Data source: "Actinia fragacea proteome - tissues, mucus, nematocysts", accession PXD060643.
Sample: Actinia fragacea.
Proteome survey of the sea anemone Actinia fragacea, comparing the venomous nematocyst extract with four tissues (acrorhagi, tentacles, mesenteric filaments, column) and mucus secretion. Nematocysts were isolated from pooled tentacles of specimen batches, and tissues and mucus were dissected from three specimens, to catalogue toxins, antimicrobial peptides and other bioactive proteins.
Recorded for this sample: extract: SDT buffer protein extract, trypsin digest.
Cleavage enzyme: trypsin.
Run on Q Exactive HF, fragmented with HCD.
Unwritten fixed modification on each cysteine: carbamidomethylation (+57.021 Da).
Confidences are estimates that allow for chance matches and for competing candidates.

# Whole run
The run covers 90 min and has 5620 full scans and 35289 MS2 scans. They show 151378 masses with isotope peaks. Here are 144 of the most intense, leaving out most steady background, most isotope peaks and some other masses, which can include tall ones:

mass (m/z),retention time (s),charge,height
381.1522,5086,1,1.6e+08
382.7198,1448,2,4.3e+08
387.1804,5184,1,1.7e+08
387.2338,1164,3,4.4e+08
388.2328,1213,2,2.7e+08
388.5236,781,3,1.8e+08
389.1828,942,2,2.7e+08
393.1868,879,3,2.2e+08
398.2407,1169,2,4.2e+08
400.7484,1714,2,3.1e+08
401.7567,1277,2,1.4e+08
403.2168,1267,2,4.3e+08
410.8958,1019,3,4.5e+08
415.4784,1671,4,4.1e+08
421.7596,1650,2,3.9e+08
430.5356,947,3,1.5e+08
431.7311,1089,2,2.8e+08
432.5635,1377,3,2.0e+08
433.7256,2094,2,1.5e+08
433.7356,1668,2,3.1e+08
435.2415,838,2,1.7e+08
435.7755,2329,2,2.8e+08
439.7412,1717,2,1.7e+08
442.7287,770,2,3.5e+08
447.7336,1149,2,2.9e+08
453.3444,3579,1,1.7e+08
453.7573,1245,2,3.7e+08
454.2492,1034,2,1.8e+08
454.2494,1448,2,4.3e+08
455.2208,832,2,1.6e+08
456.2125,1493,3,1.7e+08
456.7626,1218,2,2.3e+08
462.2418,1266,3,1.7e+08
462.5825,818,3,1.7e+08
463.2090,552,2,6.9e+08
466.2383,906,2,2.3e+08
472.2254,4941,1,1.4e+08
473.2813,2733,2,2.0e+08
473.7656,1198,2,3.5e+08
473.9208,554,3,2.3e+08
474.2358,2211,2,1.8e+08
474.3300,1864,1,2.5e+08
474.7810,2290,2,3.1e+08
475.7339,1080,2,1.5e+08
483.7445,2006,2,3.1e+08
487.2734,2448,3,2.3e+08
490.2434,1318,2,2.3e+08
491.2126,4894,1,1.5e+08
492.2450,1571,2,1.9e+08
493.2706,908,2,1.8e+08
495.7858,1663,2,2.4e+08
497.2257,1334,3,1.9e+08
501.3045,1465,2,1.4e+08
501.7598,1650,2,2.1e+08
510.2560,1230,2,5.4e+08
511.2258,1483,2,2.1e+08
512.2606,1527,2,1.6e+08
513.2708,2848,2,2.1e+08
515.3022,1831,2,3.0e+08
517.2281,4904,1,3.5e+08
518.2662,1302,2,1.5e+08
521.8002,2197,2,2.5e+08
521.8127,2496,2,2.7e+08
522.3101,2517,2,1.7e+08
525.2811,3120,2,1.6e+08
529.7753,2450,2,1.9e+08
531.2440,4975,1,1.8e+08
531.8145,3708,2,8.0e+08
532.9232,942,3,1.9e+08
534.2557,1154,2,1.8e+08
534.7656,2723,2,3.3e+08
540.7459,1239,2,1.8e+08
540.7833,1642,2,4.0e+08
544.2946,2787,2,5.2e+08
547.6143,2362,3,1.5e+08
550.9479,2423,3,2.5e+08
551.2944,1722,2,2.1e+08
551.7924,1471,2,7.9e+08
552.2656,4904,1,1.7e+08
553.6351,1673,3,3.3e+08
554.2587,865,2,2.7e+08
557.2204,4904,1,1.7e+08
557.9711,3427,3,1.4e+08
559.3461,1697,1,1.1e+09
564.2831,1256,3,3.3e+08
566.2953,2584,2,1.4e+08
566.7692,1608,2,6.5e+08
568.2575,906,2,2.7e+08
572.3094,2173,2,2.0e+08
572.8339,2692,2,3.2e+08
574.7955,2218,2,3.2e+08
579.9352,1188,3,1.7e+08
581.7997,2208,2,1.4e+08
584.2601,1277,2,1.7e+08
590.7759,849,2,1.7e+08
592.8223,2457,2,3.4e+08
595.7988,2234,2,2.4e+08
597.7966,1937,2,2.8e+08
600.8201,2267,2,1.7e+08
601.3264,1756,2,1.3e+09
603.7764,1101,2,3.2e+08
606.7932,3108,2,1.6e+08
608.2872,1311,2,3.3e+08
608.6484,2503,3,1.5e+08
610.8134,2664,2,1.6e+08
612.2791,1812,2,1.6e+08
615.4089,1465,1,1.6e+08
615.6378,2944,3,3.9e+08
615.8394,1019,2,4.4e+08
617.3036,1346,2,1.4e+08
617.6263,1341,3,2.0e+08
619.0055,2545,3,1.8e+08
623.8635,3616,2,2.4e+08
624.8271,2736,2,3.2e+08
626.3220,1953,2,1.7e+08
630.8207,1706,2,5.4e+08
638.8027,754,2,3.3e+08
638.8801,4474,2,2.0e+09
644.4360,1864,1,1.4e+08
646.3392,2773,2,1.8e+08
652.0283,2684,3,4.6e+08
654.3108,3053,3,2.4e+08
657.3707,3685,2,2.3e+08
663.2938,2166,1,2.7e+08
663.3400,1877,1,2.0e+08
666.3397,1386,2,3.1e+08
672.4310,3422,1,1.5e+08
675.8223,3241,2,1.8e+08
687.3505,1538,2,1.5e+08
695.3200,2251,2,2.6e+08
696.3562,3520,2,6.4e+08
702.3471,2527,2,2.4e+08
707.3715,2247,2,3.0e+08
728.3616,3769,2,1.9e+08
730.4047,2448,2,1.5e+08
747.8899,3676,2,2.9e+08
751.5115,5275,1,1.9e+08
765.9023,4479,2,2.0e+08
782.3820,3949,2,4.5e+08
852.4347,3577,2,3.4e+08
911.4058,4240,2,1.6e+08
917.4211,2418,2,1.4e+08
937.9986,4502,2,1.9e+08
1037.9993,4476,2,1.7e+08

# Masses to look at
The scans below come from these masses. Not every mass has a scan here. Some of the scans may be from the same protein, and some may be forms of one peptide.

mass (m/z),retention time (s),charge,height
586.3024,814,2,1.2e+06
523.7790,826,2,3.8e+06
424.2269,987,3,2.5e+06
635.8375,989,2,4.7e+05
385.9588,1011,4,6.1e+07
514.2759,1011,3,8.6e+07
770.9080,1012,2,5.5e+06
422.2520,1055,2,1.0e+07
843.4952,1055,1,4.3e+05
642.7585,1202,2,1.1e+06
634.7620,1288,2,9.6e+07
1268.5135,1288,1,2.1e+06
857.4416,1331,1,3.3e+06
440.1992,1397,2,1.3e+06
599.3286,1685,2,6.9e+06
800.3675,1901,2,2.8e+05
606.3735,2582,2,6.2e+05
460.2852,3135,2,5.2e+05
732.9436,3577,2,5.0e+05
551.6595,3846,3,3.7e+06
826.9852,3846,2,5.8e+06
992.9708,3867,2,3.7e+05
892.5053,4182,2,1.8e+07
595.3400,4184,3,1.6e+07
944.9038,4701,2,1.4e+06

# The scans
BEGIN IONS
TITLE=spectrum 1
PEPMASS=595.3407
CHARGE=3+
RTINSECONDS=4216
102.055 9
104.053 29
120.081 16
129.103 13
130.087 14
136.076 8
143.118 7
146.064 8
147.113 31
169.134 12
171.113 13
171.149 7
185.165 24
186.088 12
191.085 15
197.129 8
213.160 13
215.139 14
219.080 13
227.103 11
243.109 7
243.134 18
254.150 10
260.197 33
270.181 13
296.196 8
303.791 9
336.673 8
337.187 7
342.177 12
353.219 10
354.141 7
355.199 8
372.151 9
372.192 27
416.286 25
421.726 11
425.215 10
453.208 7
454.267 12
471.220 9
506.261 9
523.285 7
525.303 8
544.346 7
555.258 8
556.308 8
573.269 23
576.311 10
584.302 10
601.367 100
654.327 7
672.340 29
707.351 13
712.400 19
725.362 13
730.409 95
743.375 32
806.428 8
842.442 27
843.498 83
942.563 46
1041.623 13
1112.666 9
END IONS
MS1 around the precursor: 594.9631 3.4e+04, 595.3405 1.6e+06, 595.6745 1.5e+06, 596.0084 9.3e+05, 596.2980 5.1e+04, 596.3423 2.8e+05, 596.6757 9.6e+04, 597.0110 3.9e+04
Putative peptide: MSTGPVVAVVLEGQGVIK
Confidence: 99%
Peak identities:
mz,ion
102.055,immonium E
104.053,immonium M
129.103,y1-H2O
130.087,y1-NH3
143.118,int. VA-CO
147.113,y1
169.134,int. PV-CO
171.113,int. VA
185.165,int. VL-CO
186.088,int. GQ
191.085,a2
197.129,int. PV
213.160,int. VL
215.139,int. LE-CO
219.080,b2
243.109,int. GQG
243.134,int. LE
254.150,int. GPV
260.197,y2
270.181,int. VVA
296.196,int. PVV
342.177,int. GQGV
353.219,int. GPVV
355.199,int. TGPV
372.151,int. EGQG
416.286,y4
544.346,y5
555.258,b6-H2O
573.269,b6
601.367,y6
654.327,b7-H2O
672.340,b7
712.400,y7-H2O
725.362,b8-H2O
730.409,y7
743.375,b8
842.442,b9
843.498,y8
942.563,y9
1041.623,y10
1112.666,y11

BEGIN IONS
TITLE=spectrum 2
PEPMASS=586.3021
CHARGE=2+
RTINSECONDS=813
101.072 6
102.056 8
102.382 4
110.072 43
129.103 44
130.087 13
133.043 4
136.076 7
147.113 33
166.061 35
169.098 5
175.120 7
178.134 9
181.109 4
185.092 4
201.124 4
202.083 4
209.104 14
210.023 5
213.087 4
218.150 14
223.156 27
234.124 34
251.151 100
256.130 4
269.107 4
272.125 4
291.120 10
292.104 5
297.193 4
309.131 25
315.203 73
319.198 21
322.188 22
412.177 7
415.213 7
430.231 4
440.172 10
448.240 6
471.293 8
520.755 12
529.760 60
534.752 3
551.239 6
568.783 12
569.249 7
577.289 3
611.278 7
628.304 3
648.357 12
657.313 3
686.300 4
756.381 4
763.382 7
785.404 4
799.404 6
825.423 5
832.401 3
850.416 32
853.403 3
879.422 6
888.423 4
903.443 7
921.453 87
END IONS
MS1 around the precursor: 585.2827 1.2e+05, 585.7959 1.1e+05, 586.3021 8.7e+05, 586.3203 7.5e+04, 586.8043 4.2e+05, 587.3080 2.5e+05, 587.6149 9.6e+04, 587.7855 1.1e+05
Putative peptide: LHASDSLETAK
Confidence: 99%
Peak identities:
mz,ion
102.056,immonium E
110.072,immonium H
129.103,y1-H2O
130.087,y1-NH3
147.113,y1
181.109,int. HA-CO
201.124,y2-NH3
209.104,int. HA
218.150,y2
223.156,a2
251.151,b2
319.198,y3
322.188,b3
430.231,y4-H2O
448.240,y4
520.755,y10-H2O++
529.760,y10++
611.278,b6
648.357,y6
763.382,y7
832.401,y8-H2O
850.416,y8
853.403,b8
903.443,y9-H2O
921.453,y9

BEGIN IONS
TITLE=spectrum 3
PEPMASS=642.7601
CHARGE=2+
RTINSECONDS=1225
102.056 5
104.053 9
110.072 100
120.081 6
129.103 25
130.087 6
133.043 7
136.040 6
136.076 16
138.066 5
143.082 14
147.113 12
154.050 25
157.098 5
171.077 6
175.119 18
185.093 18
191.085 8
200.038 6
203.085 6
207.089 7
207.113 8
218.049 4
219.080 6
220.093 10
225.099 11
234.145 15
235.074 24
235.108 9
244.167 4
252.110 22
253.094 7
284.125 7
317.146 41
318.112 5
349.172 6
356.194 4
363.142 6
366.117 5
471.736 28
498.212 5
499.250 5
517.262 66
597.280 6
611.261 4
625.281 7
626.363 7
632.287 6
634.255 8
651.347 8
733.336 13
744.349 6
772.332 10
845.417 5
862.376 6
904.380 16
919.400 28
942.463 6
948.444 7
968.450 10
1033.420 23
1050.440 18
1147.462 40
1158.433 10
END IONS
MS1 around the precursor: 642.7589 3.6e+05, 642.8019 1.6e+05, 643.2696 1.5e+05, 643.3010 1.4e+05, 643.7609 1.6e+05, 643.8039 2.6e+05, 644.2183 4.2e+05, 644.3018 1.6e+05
Putative peptide: SM[+15.9949]MGETDPADSK
Confidence: 99%
Peak identities:
mz,ion
102.056,immonium E
104.053,immonium M
129.103,y1-H2O
130.087,y1-NH3
147.113,y1
171.077,b2-CH4SO
234.145,y2
235.074,b2
284.125,int. DPA
318.112,int. MGE
349.172,y3
366.117,b3
499.250,y5-H2O
517.262,y5
632.287,y6
733.336,y7
862.376,y8
919.400,y9
1033.420,y10-NH3
1050.440,y10

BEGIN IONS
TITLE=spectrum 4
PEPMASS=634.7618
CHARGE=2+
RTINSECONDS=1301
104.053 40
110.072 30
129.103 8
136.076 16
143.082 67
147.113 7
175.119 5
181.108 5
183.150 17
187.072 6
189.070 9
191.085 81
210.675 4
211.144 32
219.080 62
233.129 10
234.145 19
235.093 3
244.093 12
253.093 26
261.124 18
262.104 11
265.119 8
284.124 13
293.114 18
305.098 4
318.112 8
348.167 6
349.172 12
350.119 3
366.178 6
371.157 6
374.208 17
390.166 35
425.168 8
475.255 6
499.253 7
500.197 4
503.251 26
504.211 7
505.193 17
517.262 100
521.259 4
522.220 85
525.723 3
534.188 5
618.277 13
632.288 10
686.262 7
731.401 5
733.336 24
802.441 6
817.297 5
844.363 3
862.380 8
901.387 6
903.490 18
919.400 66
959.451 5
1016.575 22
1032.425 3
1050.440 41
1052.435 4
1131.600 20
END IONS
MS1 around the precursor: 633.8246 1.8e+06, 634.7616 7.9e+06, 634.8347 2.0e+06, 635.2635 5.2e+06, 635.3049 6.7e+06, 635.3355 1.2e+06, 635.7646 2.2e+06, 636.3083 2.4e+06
Relative to scan 3, the neutral mass is about 16.00 Da lighter. The peaks in common include scan 3's y2, y3, y5, y6, y7, y8, y9 and y10. Shifted by that mass: scan 3's b2 to 219.080, b3 to 350.119.
Putative peptide: SMMGETDPADSK
Confidence: 99%
Peak identities:
mz,ion
104.053,immonium M
129.103,y1-H2O
147.113,y1
187.072,int. GE
189.070,int. MG
191.085,a2
219.080,b2
234.145,y2
284.124,int. DPA
318.112,int. MGE
349.172,y3
350.119,b3
371.157,int. PADS
499.253,y5-H2O
517.262,y5
525.723,y10++
632.288,y6
733.336,y7
844.363,y8-H2O
862.380,y8
901.387,y9-H2O
919.400,y9
1032.425,y10-H2O
1050.440,y10

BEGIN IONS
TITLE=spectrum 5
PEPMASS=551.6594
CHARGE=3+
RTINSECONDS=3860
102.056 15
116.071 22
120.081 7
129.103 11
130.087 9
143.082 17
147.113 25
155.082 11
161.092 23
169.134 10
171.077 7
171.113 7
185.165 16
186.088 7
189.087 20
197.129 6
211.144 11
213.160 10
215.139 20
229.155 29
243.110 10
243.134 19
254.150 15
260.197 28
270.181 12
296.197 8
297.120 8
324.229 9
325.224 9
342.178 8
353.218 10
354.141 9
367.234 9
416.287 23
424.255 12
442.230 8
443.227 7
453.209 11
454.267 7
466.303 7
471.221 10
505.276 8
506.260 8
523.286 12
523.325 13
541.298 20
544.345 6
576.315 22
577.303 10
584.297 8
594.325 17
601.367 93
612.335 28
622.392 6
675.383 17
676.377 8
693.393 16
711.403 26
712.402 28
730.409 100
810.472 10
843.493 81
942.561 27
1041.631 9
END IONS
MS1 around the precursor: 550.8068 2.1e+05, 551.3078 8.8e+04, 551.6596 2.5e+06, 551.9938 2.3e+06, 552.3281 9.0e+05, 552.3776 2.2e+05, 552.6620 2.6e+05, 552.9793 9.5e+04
Compared with scan 1, the neutral mass is about 131.04 Da lighter. Shared peaks include that scan's y2, y4, y5, y6, y7, y8, y9 and y10. Shifted by that mass: scan 1's b6 to 442.230 (b5 here), b7 to 541.298 (b6 here), b8 to 612.335 (b7 here), b9 to 711.403 (b8 here).
Putative peptide: STGPVVAVVLEGQGVIK
Confidence: 99%
Peak identities:
mz,ion
102.056,immonium E
129.103,y1-H2O
130.087,y1-NH3
147.113,y1
155.082,int. GP
161.092,a2
169.134,int. PV-CO
171.077,b2-H2O
171.113,int. VA
185.165,int. VL-CO
186.088,int. GQ
189.087,b2
197.129,int. PV
213.160,int. VL
215.139,int. LE-CO
243.110,int. GQG
243.134,int. LE
254.150,int. GPV
260.197,y2
270.181,int. VVA
296.197,int. PVV
342.178,int. GQGV
353.218,int. GPVV
367.234,int. PVVA
416.287,y4
442.230,b5
466.303,int. PVVAV
523.286,b6-H2O
541.298,b6
544.345,y5
594.325,b7-H2O
601.367,y6
612.335,b7
693.393,b8-H2O
711.403,b8
712.402,y7-H2O
730.409,y7
810.472,b9
843.493,y8
942.561,y9
1041.631,y10

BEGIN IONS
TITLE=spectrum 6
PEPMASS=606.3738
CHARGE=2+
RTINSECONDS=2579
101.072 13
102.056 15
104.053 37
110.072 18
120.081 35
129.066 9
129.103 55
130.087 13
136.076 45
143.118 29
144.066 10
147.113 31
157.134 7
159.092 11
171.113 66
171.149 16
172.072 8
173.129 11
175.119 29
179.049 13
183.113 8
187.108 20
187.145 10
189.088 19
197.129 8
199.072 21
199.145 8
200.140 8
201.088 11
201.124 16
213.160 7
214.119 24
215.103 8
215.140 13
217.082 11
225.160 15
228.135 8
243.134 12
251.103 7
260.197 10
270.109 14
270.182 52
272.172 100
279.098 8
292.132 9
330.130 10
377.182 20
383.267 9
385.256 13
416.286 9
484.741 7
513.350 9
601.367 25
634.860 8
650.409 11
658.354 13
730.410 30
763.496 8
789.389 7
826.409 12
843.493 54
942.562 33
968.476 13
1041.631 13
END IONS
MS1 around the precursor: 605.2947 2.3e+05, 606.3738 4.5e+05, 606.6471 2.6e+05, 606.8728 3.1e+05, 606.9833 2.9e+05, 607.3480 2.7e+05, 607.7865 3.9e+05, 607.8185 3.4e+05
Compared with scan 5, this peptide measures about 441.22 Da lighter. The peaks in common include scan 5's y1, y2, y4, y6, y7, y8, y9 and y10. Moved by the same mass: scan 5's b7 to 171.113 (b2 here), b8 to 270.182 (b3 here).
Putative peptide: VAVVLEGQGVIK
Confidence: 99%
Peak identities:
mz,ion
101.072,immonium Q
102.056,immonium E
129.103,y1-H2O
130.087,y1-NH3
143.118,a2
147.113,y1
171.113,b2
260.197,y2
270.182,b3
383.267,int. AVVL
416.286,y4
601.367,y6
730.410,y7
843.493,y8
942.562,y9
1041.631,y10

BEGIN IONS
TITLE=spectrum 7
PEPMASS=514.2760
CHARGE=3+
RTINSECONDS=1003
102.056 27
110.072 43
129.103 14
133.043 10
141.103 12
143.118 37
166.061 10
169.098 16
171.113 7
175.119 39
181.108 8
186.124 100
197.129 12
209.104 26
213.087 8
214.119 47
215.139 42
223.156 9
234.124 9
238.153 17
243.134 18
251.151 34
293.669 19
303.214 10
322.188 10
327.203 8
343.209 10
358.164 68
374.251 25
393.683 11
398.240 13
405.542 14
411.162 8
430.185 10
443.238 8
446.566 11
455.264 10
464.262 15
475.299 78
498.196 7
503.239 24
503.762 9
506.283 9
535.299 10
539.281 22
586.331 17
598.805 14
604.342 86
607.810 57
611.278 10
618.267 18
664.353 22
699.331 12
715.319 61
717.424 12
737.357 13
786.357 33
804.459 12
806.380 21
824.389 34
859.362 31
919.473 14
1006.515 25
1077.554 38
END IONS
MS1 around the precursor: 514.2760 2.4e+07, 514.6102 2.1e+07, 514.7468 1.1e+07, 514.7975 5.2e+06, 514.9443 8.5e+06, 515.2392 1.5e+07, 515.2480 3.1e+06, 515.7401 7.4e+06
Putative peptide: NVLHASDSLETAKR
Confidence: 99%
Peak identities:
mz,ion
102.056,immonium E
110.072,immonium H
175.119,y1
181.108,int. HA-CO
186.124,a2
209.104,int. HA
214.119,b2
215.139,int. LE-CO
223.156,int. LH-CO
238.153,y4++
243.134,int. LE
251.151,int. LH
293.669,y5-H2O++
303.214,y2
322.188,int. LHA
327.203,b3
374.251,y3
405.542,y11+++
411.162,int. HASD
443.238,y12+++
464.262,b4
475.299,y4
503.762,y9++
535.299,b5
539.281,y10++
586.331,y5-H2O
598.805,y11-H2O++
604.342,y5
607.810,y11++
664.353,y12++
717.424,y6
737.357,b7
804.459,y7
806.380,b8-H2O
824.389,b8
1006.515,y9
1077.554,y10

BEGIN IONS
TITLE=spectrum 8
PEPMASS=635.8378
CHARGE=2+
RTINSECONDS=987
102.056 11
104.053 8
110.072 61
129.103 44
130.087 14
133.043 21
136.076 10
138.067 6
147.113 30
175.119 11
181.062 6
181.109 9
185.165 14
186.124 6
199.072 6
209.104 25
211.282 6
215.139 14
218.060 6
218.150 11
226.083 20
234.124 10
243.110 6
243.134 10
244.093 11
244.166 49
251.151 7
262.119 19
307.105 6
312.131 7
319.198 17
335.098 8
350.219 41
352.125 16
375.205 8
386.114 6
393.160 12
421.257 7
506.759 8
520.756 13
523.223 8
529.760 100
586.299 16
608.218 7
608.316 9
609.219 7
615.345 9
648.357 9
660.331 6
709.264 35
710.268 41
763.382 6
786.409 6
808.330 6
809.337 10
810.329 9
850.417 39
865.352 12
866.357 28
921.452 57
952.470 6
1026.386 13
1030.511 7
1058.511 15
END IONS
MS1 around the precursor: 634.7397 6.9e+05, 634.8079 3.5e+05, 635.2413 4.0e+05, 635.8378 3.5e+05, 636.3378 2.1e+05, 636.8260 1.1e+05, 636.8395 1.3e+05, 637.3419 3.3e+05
Compared with scan 2, this peptide measures about 99.07 Da heavier. Recurring here: that scan's y1, y2, y3, y6, y7, y8, y9 and y10++. Shifted by that mass: that scan's b2 to 350.219 (b3 here), b3 to 421.257 (b4 here), b8 to 952.470 (b9 here).
Putative peptide: VLHASDSLETAK
Confidence: 99%
Peak identities:
mz,ion
102.056,immonium E
110.072,immonium H
129.103,y1-H2O
130.087,y1-NH3
147.113,y1
181.109,int. HA-CO
185.165,a2
209.104,int. HA
215.139,int. LE-CO
218.150,y2
243.134,int. LE
251.151,int. LH
319.198,y3
350.219,b3
421.257,b4
520.756,y10-H2O++
529.760,y10++
586.299,y11++
648.357,y6
763.382,y7
850.417,y8
921.452,y9
952.470,b9
1058.511,y10

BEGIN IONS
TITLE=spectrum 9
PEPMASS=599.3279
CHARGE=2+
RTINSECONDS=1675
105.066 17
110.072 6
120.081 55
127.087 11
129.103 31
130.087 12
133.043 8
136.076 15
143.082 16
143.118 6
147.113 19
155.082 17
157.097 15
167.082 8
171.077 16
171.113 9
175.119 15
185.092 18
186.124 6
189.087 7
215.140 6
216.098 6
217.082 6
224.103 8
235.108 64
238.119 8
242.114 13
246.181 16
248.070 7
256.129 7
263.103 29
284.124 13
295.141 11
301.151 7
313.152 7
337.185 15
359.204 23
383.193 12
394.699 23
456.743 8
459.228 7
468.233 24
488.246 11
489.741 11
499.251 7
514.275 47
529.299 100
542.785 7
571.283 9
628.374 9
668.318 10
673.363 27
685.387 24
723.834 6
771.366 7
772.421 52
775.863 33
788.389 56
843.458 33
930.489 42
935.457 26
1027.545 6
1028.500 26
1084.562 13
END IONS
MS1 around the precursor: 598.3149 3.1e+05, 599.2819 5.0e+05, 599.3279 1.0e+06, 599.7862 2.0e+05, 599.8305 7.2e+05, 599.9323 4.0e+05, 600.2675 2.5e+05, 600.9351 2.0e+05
Putative peptide: IGPSASGVPGEVK
Confidence: 99%
Peak identities:
mz,ion
129.103,y1-H2O
130.087,y1-NH3
143.118,a2
147.113,y1
171.113,b2
216.098,int. ASG
224.103,int. GPS-H2O
238.119,int. PSA-H2O
242.114,int. GPS
246.181,y2
256.129,int. PSA
284.124,int. PGE
313.152,int. GPSA
337.185,b4-H2O
383.193,int. VPGE
456.743,y10-H2O++
499.251,int. PSASGV
514.275,y11++
529.299,y5
542.785,y12++
685.387,y7
772.421,y8
843.458,y9
930.489,y10
1027.545,y11
1084.562,y12

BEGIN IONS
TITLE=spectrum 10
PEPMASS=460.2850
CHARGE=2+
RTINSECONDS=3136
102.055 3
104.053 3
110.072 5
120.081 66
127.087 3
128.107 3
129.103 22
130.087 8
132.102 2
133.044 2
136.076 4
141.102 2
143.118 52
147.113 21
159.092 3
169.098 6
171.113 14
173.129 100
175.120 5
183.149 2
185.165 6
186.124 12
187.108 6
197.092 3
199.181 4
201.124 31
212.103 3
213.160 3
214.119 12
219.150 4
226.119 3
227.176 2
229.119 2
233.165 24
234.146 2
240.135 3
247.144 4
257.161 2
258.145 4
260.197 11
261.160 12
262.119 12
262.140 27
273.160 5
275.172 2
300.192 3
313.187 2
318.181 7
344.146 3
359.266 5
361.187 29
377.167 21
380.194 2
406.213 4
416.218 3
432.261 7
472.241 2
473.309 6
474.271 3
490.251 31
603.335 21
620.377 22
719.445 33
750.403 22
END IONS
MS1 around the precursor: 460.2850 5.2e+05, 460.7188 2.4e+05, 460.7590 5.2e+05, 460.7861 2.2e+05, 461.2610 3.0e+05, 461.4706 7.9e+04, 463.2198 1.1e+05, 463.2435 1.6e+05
Putative peptide: SLVFNVLK
Confidence: 99%
Peak identities:
mz,ion
120.081,immonium F
129.103,y1-H2O
130.087,y1-NH3
147.113,y1
173.129,a2
185.165,int. LV-CO
186.124,int. NV-CO
201.124,b2
213.160,int. LV
214.119,int. NV
219.150,int. VF-CO
247.144,int. VF
260.197,y2
262.119,int. FN
300.192,b3
359.266,y3
361.187,int. VFN
473.309,y4
474.271,int. LVFN
620.377,y5
719.445,y6

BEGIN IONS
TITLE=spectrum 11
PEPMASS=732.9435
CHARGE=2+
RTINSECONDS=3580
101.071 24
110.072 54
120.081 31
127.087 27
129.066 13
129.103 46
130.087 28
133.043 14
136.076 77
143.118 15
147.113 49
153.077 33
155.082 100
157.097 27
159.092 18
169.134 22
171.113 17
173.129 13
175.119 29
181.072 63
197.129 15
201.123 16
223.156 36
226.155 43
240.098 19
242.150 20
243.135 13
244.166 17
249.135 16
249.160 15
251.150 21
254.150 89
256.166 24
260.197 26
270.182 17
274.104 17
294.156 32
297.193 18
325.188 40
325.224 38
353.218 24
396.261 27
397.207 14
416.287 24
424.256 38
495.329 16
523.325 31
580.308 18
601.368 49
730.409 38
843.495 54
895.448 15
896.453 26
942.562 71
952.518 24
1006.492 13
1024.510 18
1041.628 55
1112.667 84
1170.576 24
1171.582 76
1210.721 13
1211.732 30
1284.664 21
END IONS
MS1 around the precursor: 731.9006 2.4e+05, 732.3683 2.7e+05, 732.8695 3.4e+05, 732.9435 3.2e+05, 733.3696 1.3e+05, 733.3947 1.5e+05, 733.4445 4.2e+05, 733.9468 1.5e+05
Compared with scan 5, the neutral mass is about 188.08 Da lighter. Shared peaks include scan 5's y1, y2, y4, y6, y7, y8, y9 and y10. Moved by the same mass: that scan's b5 to 254.150 (b3 here), b6 to 353.218 (b4 here), b7 to 424.256 (b5 here), b8 to 523.325 (b6 here).
Putative peptide: GPVVAVVLEGQGVIK
Confidence: 99%
Peak identities:
mz,ion
101.071,immonium Q
127.087,a2
129.103,y1-H2O
130.087,y1-NH3
143.118,int. VA-CO
147.113,y1
155.082,b2
157.097,int. GV
169.134,int. PV-CO
171.113,int. VA
197.129,int. PV
226.155,a3
243.135,int. LE
254.150,b3
260.197,y2
270.182,int. VVA
325.224,a4
353.218,b4
396.261,a5
416.287,y4
424.256,b5
495.329,a6
523.325,b6
601.368,y6
730.409,y7
843.495,y8
942.562,y9
1041.628,y10
1112.667,y11
1211.732,y12

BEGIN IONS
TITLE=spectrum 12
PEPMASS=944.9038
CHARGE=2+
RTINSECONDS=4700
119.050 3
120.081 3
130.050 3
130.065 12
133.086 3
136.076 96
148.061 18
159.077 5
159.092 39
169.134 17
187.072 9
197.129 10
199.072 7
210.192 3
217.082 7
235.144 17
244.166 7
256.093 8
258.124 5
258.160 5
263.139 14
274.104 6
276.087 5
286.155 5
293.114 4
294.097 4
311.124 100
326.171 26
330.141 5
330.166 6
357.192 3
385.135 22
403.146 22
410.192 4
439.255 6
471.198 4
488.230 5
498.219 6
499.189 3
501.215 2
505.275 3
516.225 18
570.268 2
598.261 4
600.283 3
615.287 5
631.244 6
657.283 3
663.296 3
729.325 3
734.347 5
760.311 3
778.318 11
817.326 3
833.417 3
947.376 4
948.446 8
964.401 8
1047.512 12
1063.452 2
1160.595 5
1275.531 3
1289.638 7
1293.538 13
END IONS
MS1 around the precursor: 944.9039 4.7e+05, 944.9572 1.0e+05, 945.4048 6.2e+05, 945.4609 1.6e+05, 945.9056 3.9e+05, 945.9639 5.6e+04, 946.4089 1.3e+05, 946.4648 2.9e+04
Putative peptide: DASEIFDWSGNAWVYE
Confidence: 99%
Peak identities:
mz,ion
120.081,immonium F
130.050,y1-H2O
136.076,immonium Y
148.061,y1
159.077,a2
159.092,immonium W
187.072,b2
199.072,int. SE-H2O
217.082,int. SE
235.144,int. VY-CO
256.093,b3-H2O
258.124,int. AW
258.160,int. WV-CO
263.139,int. VY
274.104,b3
286.155,int. WV
293.114,y2-H2O
311.124,y2
330.141,int. SGNA
330.166,int. SEI
357.192,int. AWV
385.135,b4-H2O
403.146,b4
410.192,y3
498.219,b5-H2O
516.225,b5
663.296,b6
760.311,b7-H2O
778.318,b7
964.401,b8
1275.531,b12-H2O
1293.538,b12

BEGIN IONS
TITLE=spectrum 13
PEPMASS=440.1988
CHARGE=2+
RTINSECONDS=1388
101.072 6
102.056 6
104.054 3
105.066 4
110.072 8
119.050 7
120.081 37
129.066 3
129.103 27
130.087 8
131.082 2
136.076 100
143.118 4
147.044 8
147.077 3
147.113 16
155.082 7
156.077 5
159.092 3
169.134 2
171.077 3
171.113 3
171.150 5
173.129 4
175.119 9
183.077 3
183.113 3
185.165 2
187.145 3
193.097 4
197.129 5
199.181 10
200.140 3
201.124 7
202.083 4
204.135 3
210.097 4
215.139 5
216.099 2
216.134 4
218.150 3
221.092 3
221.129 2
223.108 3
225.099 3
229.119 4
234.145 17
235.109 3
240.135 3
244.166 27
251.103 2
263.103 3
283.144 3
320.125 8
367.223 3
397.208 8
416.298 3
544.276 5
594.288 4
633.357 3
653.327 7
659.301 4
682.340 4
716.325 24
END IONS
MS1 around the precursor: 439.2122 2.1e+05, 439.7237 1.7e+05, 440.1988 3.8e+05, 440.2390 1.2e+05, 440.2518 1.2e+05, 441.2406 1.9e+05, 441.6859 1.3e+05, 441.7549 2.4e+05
Putative peptide: YGDFYSK
Confidence: 99%
Peak identities:
mz,ion
120.081,immonium F
129.103,y1-H2O
130.087,y1-NH3
136.076,immonium Y
147.113,y1
193.097,a2
216.134,y2-H2O
221.092,b2
223.108,int. YS-CO
234.145,y2
235.109,int. DF-CO
251.103,int. YS
263.103,int. DF
320.125,int. GDF
397.208,y3
544.276,y4
659.301,y5
716.325,y6

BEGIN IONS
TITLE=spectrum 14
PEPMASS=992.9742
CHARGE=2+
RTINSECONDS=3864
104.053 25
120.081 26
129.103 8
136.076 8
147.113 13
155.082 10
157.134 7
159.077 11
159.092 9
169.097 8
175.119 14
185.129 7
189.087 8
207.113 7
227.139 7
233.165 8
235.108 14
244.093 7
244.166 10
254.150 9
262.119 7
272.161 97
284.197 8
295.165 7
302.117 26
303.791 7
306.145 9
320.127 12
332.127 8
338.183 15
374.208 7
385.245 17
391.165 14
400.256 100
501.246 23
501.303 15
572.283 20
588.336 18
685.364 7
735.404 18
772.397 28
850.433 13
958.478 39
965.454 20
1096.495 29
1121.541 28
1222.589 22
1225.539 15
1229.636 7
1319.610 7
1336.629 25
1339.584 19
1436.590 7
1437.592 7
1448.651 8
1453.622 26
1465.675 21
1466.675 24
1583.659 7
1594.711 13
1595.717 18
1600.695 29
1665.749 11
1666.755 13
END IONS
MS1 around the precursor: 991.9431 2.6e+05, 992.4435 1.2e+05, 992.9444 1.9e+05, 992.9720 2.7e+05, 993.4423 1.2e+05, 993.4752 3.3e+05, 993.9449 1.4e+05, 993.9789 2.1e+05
Putative peptide: TGIIFNNEMDDFSTPGVK
Confidence: 99%
Peak identities:
mz,ion
104.053,immonium M
120.081,immonium F
129.103,y1-H2O
147.113,y1
155.082,int. PG
159.077,b2
189.087,int. ST
207.113,int. FS-CO
235.108,int. FS
244.093,int. NE
244.166,a3
254.150,b3-H2O
262.119,int. FN
272.161,b3
284.197,int. GII
385.245,b4
400.256,y4
501.303,y5
588.336,y6
735.404,y7
850.433,y8
965.454,y9
1096.495,y10
1225.539,y11
1339.584,y12
1436.590,y13-NH3
1437.592,y13-NH3 isotope
1453.622,y13
1583.659,y14-NH3
1600.695,y14

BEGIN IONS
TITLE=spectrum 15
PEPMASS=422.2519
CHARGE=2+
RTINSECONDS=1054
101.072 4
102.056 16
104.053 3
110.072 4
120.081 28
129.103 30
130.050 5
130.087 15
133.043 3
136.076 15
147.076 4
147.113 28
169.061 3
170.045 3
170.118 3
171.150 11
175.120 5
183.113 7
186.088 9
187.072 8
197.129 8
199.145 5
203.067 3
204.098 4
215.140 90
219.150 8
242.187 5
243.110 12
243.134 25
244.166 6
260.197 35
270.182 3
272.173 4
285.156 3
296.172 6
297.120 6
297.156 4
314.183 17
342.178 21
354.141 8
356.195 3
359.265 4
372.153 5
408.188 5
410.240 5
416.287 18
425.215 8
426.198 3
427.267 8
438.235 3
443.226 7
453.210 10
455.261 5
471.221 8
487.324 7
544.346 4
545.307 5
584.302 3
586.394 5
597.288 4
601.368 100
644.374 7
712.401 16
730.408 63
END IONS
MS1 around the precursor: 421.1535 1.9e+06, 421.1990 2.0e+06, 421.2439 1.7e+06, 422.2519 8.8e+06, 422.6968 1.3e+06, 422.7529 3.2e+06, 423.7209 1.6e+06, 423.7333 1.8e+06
Compared with scan 6, this peptide measures about 368.24 Da lighter. Recurring here: that scan's y1, y2, y4, y6 and y7.
Putative peptide: LEGQGVIK
Confidence: 99%
Peak identities:
mz,ion
101.072,immonium Q
102.056,immonium E
129.103,y1-H2O
130.087,y1-NH3
147.113,y1
169.061,int. EG-H2O
186.088,int. GQ
187.072,int. EG
215.140,a2
242.187,y2-H2O
243.110,int. GQG
243.134,b2
260.197,y2
270.182,int. GVI
285.156,int. QGV
342.178,int. GQGV
359.265,y3
372.153,int. EGQG
416.287,y4
544.346,y5
584.302,b6
601.368,y6
712.401,y7-H2O
730.408,y7

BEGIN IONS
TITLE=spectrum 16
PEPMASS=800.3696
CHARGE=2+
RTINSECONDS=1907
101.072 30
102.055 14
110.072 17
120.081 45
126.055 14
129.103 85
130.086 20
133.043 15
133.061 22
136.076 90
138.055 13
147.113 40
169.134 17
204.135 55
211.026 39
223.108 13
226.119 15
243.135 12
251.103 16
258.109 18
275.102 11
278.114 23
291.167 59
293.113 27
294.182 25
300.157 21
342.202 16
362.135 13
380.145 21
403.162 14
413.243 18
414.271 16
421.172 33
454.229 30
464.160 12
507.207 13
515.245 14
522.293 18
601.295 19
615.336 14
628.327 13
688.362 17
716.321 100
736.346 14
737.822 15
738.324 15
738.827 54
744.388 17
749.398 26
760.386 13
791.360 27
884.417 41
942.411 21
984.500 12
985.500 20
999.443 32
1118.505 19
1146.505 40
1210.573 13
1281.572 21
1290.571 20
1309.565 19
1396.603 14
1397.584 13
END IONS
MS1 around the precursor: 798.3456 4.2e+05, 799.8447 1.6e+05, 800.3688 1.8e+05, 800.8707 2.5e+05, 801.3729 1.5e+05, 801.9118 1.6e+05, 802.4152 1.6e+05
Putative peptide: ESIRDDPEGFYSGK
Confidence: 99%
Peak identities:
mz,ion
102.055,a1
120.081,immonium F
129.103,y1-H2O
130.086,y1-NH3
136.076,immonium Y
147.113,y1
204.135,y2
223.108,int. YS-CO
251.103,int. YS
291.167,y3
454.229,y4
601.295,b5
716.321,b6
791.360,p-H2O++
884.417,y8
942.411,b8
999.443,b9
1118.505,a10
1146.505,b10
1281.572,a11
1309.565,b11
1396.603,b12

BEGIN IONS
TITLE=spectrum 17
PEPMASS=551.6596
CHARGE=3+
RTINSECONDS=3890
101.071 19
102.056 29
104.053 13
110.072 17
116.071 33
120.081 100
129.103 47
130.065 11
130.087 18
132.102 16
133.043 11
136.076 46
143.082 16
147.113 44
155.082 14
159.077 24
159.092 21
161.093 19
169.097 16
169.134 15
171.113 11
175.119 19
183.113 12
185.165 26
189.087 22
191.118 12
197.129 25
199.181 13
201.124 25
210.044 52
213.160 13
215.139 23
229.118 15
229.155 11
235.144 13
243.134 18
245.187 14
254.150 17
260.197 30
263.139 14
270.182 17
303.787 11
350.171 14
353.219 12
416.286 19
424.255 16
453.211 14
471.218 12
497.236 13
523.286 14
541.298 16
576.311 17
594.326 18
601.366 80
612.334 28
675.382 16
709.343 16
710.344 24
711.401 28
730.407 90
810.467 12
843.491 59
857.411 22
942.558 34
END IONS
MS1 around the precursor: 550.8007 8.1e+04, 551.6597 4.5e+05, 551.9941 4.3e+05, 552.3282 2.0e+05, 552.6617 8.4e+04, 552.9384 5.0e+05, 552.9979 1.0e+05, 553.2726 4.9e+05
The same precursor as scan 5. Recurring here: scan 5's b9, y1, y2, y4, y6, y7, y8 and y9.
Putative peptide: STGPVVAVVLEGQGVIK
Confidence: 99%
Peak identities:
mz,ion
101.071,immonium Q
102.056,immonium E
129.103,y1-H2O
130.087,y1-NH3
147.113,y1
161.093,a2
189.087,b2
254.150,int. GPV
260.197,y2
270.182,int. VVA
353.219,int. GPVV
416.286,y4
523.286,b6-H2O
541.298,b6
594.326,b7-H2O
601.366,y6
612.334,b7
711.401,b8
730.407,y7
810.467,b9
843.491,y8
942.558,y9

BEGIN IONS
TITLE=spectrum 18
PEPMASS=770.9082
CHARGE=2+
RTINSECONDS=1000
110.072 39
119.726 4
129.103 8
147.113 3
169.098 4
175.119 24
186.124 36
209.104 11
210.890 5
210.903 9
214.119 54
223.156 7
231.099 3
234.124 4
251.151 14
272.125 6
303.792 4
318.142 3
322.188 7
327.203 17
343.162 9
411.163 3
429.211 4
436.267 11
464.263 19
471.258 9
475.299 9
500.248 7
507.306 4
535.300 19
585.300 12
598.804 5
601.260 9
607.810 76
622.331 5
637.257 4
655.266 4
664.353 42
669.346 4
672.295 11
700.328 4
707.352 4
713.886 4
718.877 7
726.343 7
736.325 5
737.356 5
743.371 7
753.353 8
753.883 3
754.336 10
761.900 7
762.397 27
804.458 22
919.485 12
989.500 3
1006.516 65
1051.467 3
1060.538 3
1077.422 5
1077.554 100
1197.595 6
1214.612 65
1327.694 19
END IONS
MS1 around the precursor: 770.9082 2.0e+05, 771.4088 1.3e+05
The same neutral mass as scan 7, at another charge and at about the same time. Recurring here: that scan's b7, y1, y4, y7, y9, y10, y11++ and y12++.
Putative peptide: NVLHASDSLETAKR
Confidence: 99%
Peak identities:
mz,ion
110.072,immonium H
175.119,y1
186.124,a2
209.104,int. HA
214.119,b2
223.156,int. LH-CO
231.099,int. ET
251.151,int. LH
322.188,int. LHA
327.203,b3
411.163,int. HASD
436.267,a4
464.263,b4
475.299,y4
507.306,a5
535.300,b5
598.804,y11-H2O++
607.810,y11++
622.331,b6
664.353,y12++
713.886,y13++
737.356,b7
761.900,p-H2O++
762.397,p-NH3++
804.458,y7
919.485,y8
1006.516,y9
1077.554,y10
1197.595,y11-NH3
1214.612,y11
1327.694,y12

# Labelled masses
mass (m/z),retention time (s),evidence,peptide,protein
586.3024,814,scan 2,LHASDSLETAK,Nucleoside diphosphate kinase (A0A6P8I8H1)
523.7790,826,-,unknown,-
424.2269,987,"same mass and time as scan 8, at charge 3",VLHASDSLETAK,Nucleoside diphosphate kinase (A0A6P8I8H1)
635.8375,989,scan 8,VLHASDSLETAK,Nucleoside diphosphate kinase (A0A6P8I8H1)
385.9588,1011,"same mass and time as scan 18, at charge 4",NVLHASDSLETAKR,Nucleoside diphosphate kinase (A0A6P8I8H1)
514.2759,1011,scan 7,NVLHASDSLETAKR,Nucleoside diphosphate kinase (A0A6P8I8H1)
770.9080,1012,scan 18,NVLHASDSLETAKR,Nucleoside diphosphate kinase (A0A6P8I8H1)
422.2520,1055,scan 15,LEGQGVIK,Nucleoside diphosphate kinase (A0A6P8I8H1)
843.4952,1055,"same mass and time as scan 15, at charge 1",LEGQGVIK,Nucleoside diphosphate kinase (A0A6P8I8H1)
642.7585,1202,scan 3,SM[+15.9949]MGETDPADSK,Nucleoside diphosphate kinase (A0A6P8I8H1)
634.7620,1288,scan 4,SMMGETDPADSK,Nucleoside diphosphate kinase (A0A6P8I8H1)
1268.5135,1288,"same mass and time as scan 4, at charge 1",SMMGETDPADSK,Nucleoside diphosphate kinase (A0A6P8I8H1)
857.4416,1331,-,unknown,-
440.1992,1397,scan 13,YGDFYSK,Glutathione hydrolase 1 proenzyme-like (A0A6P8H4U7)
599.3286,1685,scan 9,IGPSASGVPGEVK,Glutathione hydrolase 1 proenzyme-like (A0A6P8H4U7)
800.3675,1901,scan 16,ESIRDDPEGFYSGK,Glutathione hydrolase 1 proenzyme-like (A0A6P8H4U7)
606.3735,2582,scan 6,VAVVLEGQGVIK,Nucleoside diphosphate kinase (A0A6P8I8H1)
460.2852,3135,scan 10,SLVFNVLK,Glutathione hydrolase 1 proenzyme-like (A0A6P8H4U7)
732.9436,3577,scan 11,GPVVAVVLEGQGVIK,Nucleoside diphosphate kinase (A0A6P8I8H1)
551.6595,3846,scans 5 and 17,STGPVVAVVLEGQGVIK,Nucleoside diphosphate kinase (A0A6P8I8H1)
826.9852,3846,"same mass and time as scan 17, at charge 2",STGPVVAVVLEGQGVIK,Nucleoside diphosphate kinase (A0A6P8I8H1)
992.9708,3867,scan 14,TGIIFNNEMDDFSTPGVK,Glutathione hydrolase 1 proenzyme-like (A0A6P8H4U7)
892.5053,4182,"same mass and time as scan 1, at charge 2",MSTGPVVAVVLEGQGVIK,Nucleoside diphosphate kinase (A0A6P8I8H1)
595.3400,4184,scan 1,MSTGPVVAVVLEGQGVIK,Nucleoside diphosphate kinase (A0A6P8I8H1)
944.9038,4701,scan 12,DASEIFDWSGNAWVYE,Nucleoside diphosphate kinase (A0A6P8I8H1)

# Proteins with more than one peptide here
- Scans 1, 2, 3, 4, 5, 6, 7, 8, 11, 12, 15, 17 and 18: 10 peptides of Nucleoside diphosphate kinase (LOC116296968, A0A6P8I8H1, Actinia tenebrosa). These scans cover residues 69-86, 90-101, 116-129 and 136-151 of its 151 residues.
- Scans 9, 10, 13, 14 and 16: 5 peptides of Glutathione hydrolase 1 proenzyme-like (LOC116287880, A0A6P8H4U7, Actinia tenebrosa). These scans cover residues 169-181, 263-276, 330-337, 413-419 and 456-473 of its 613 residues.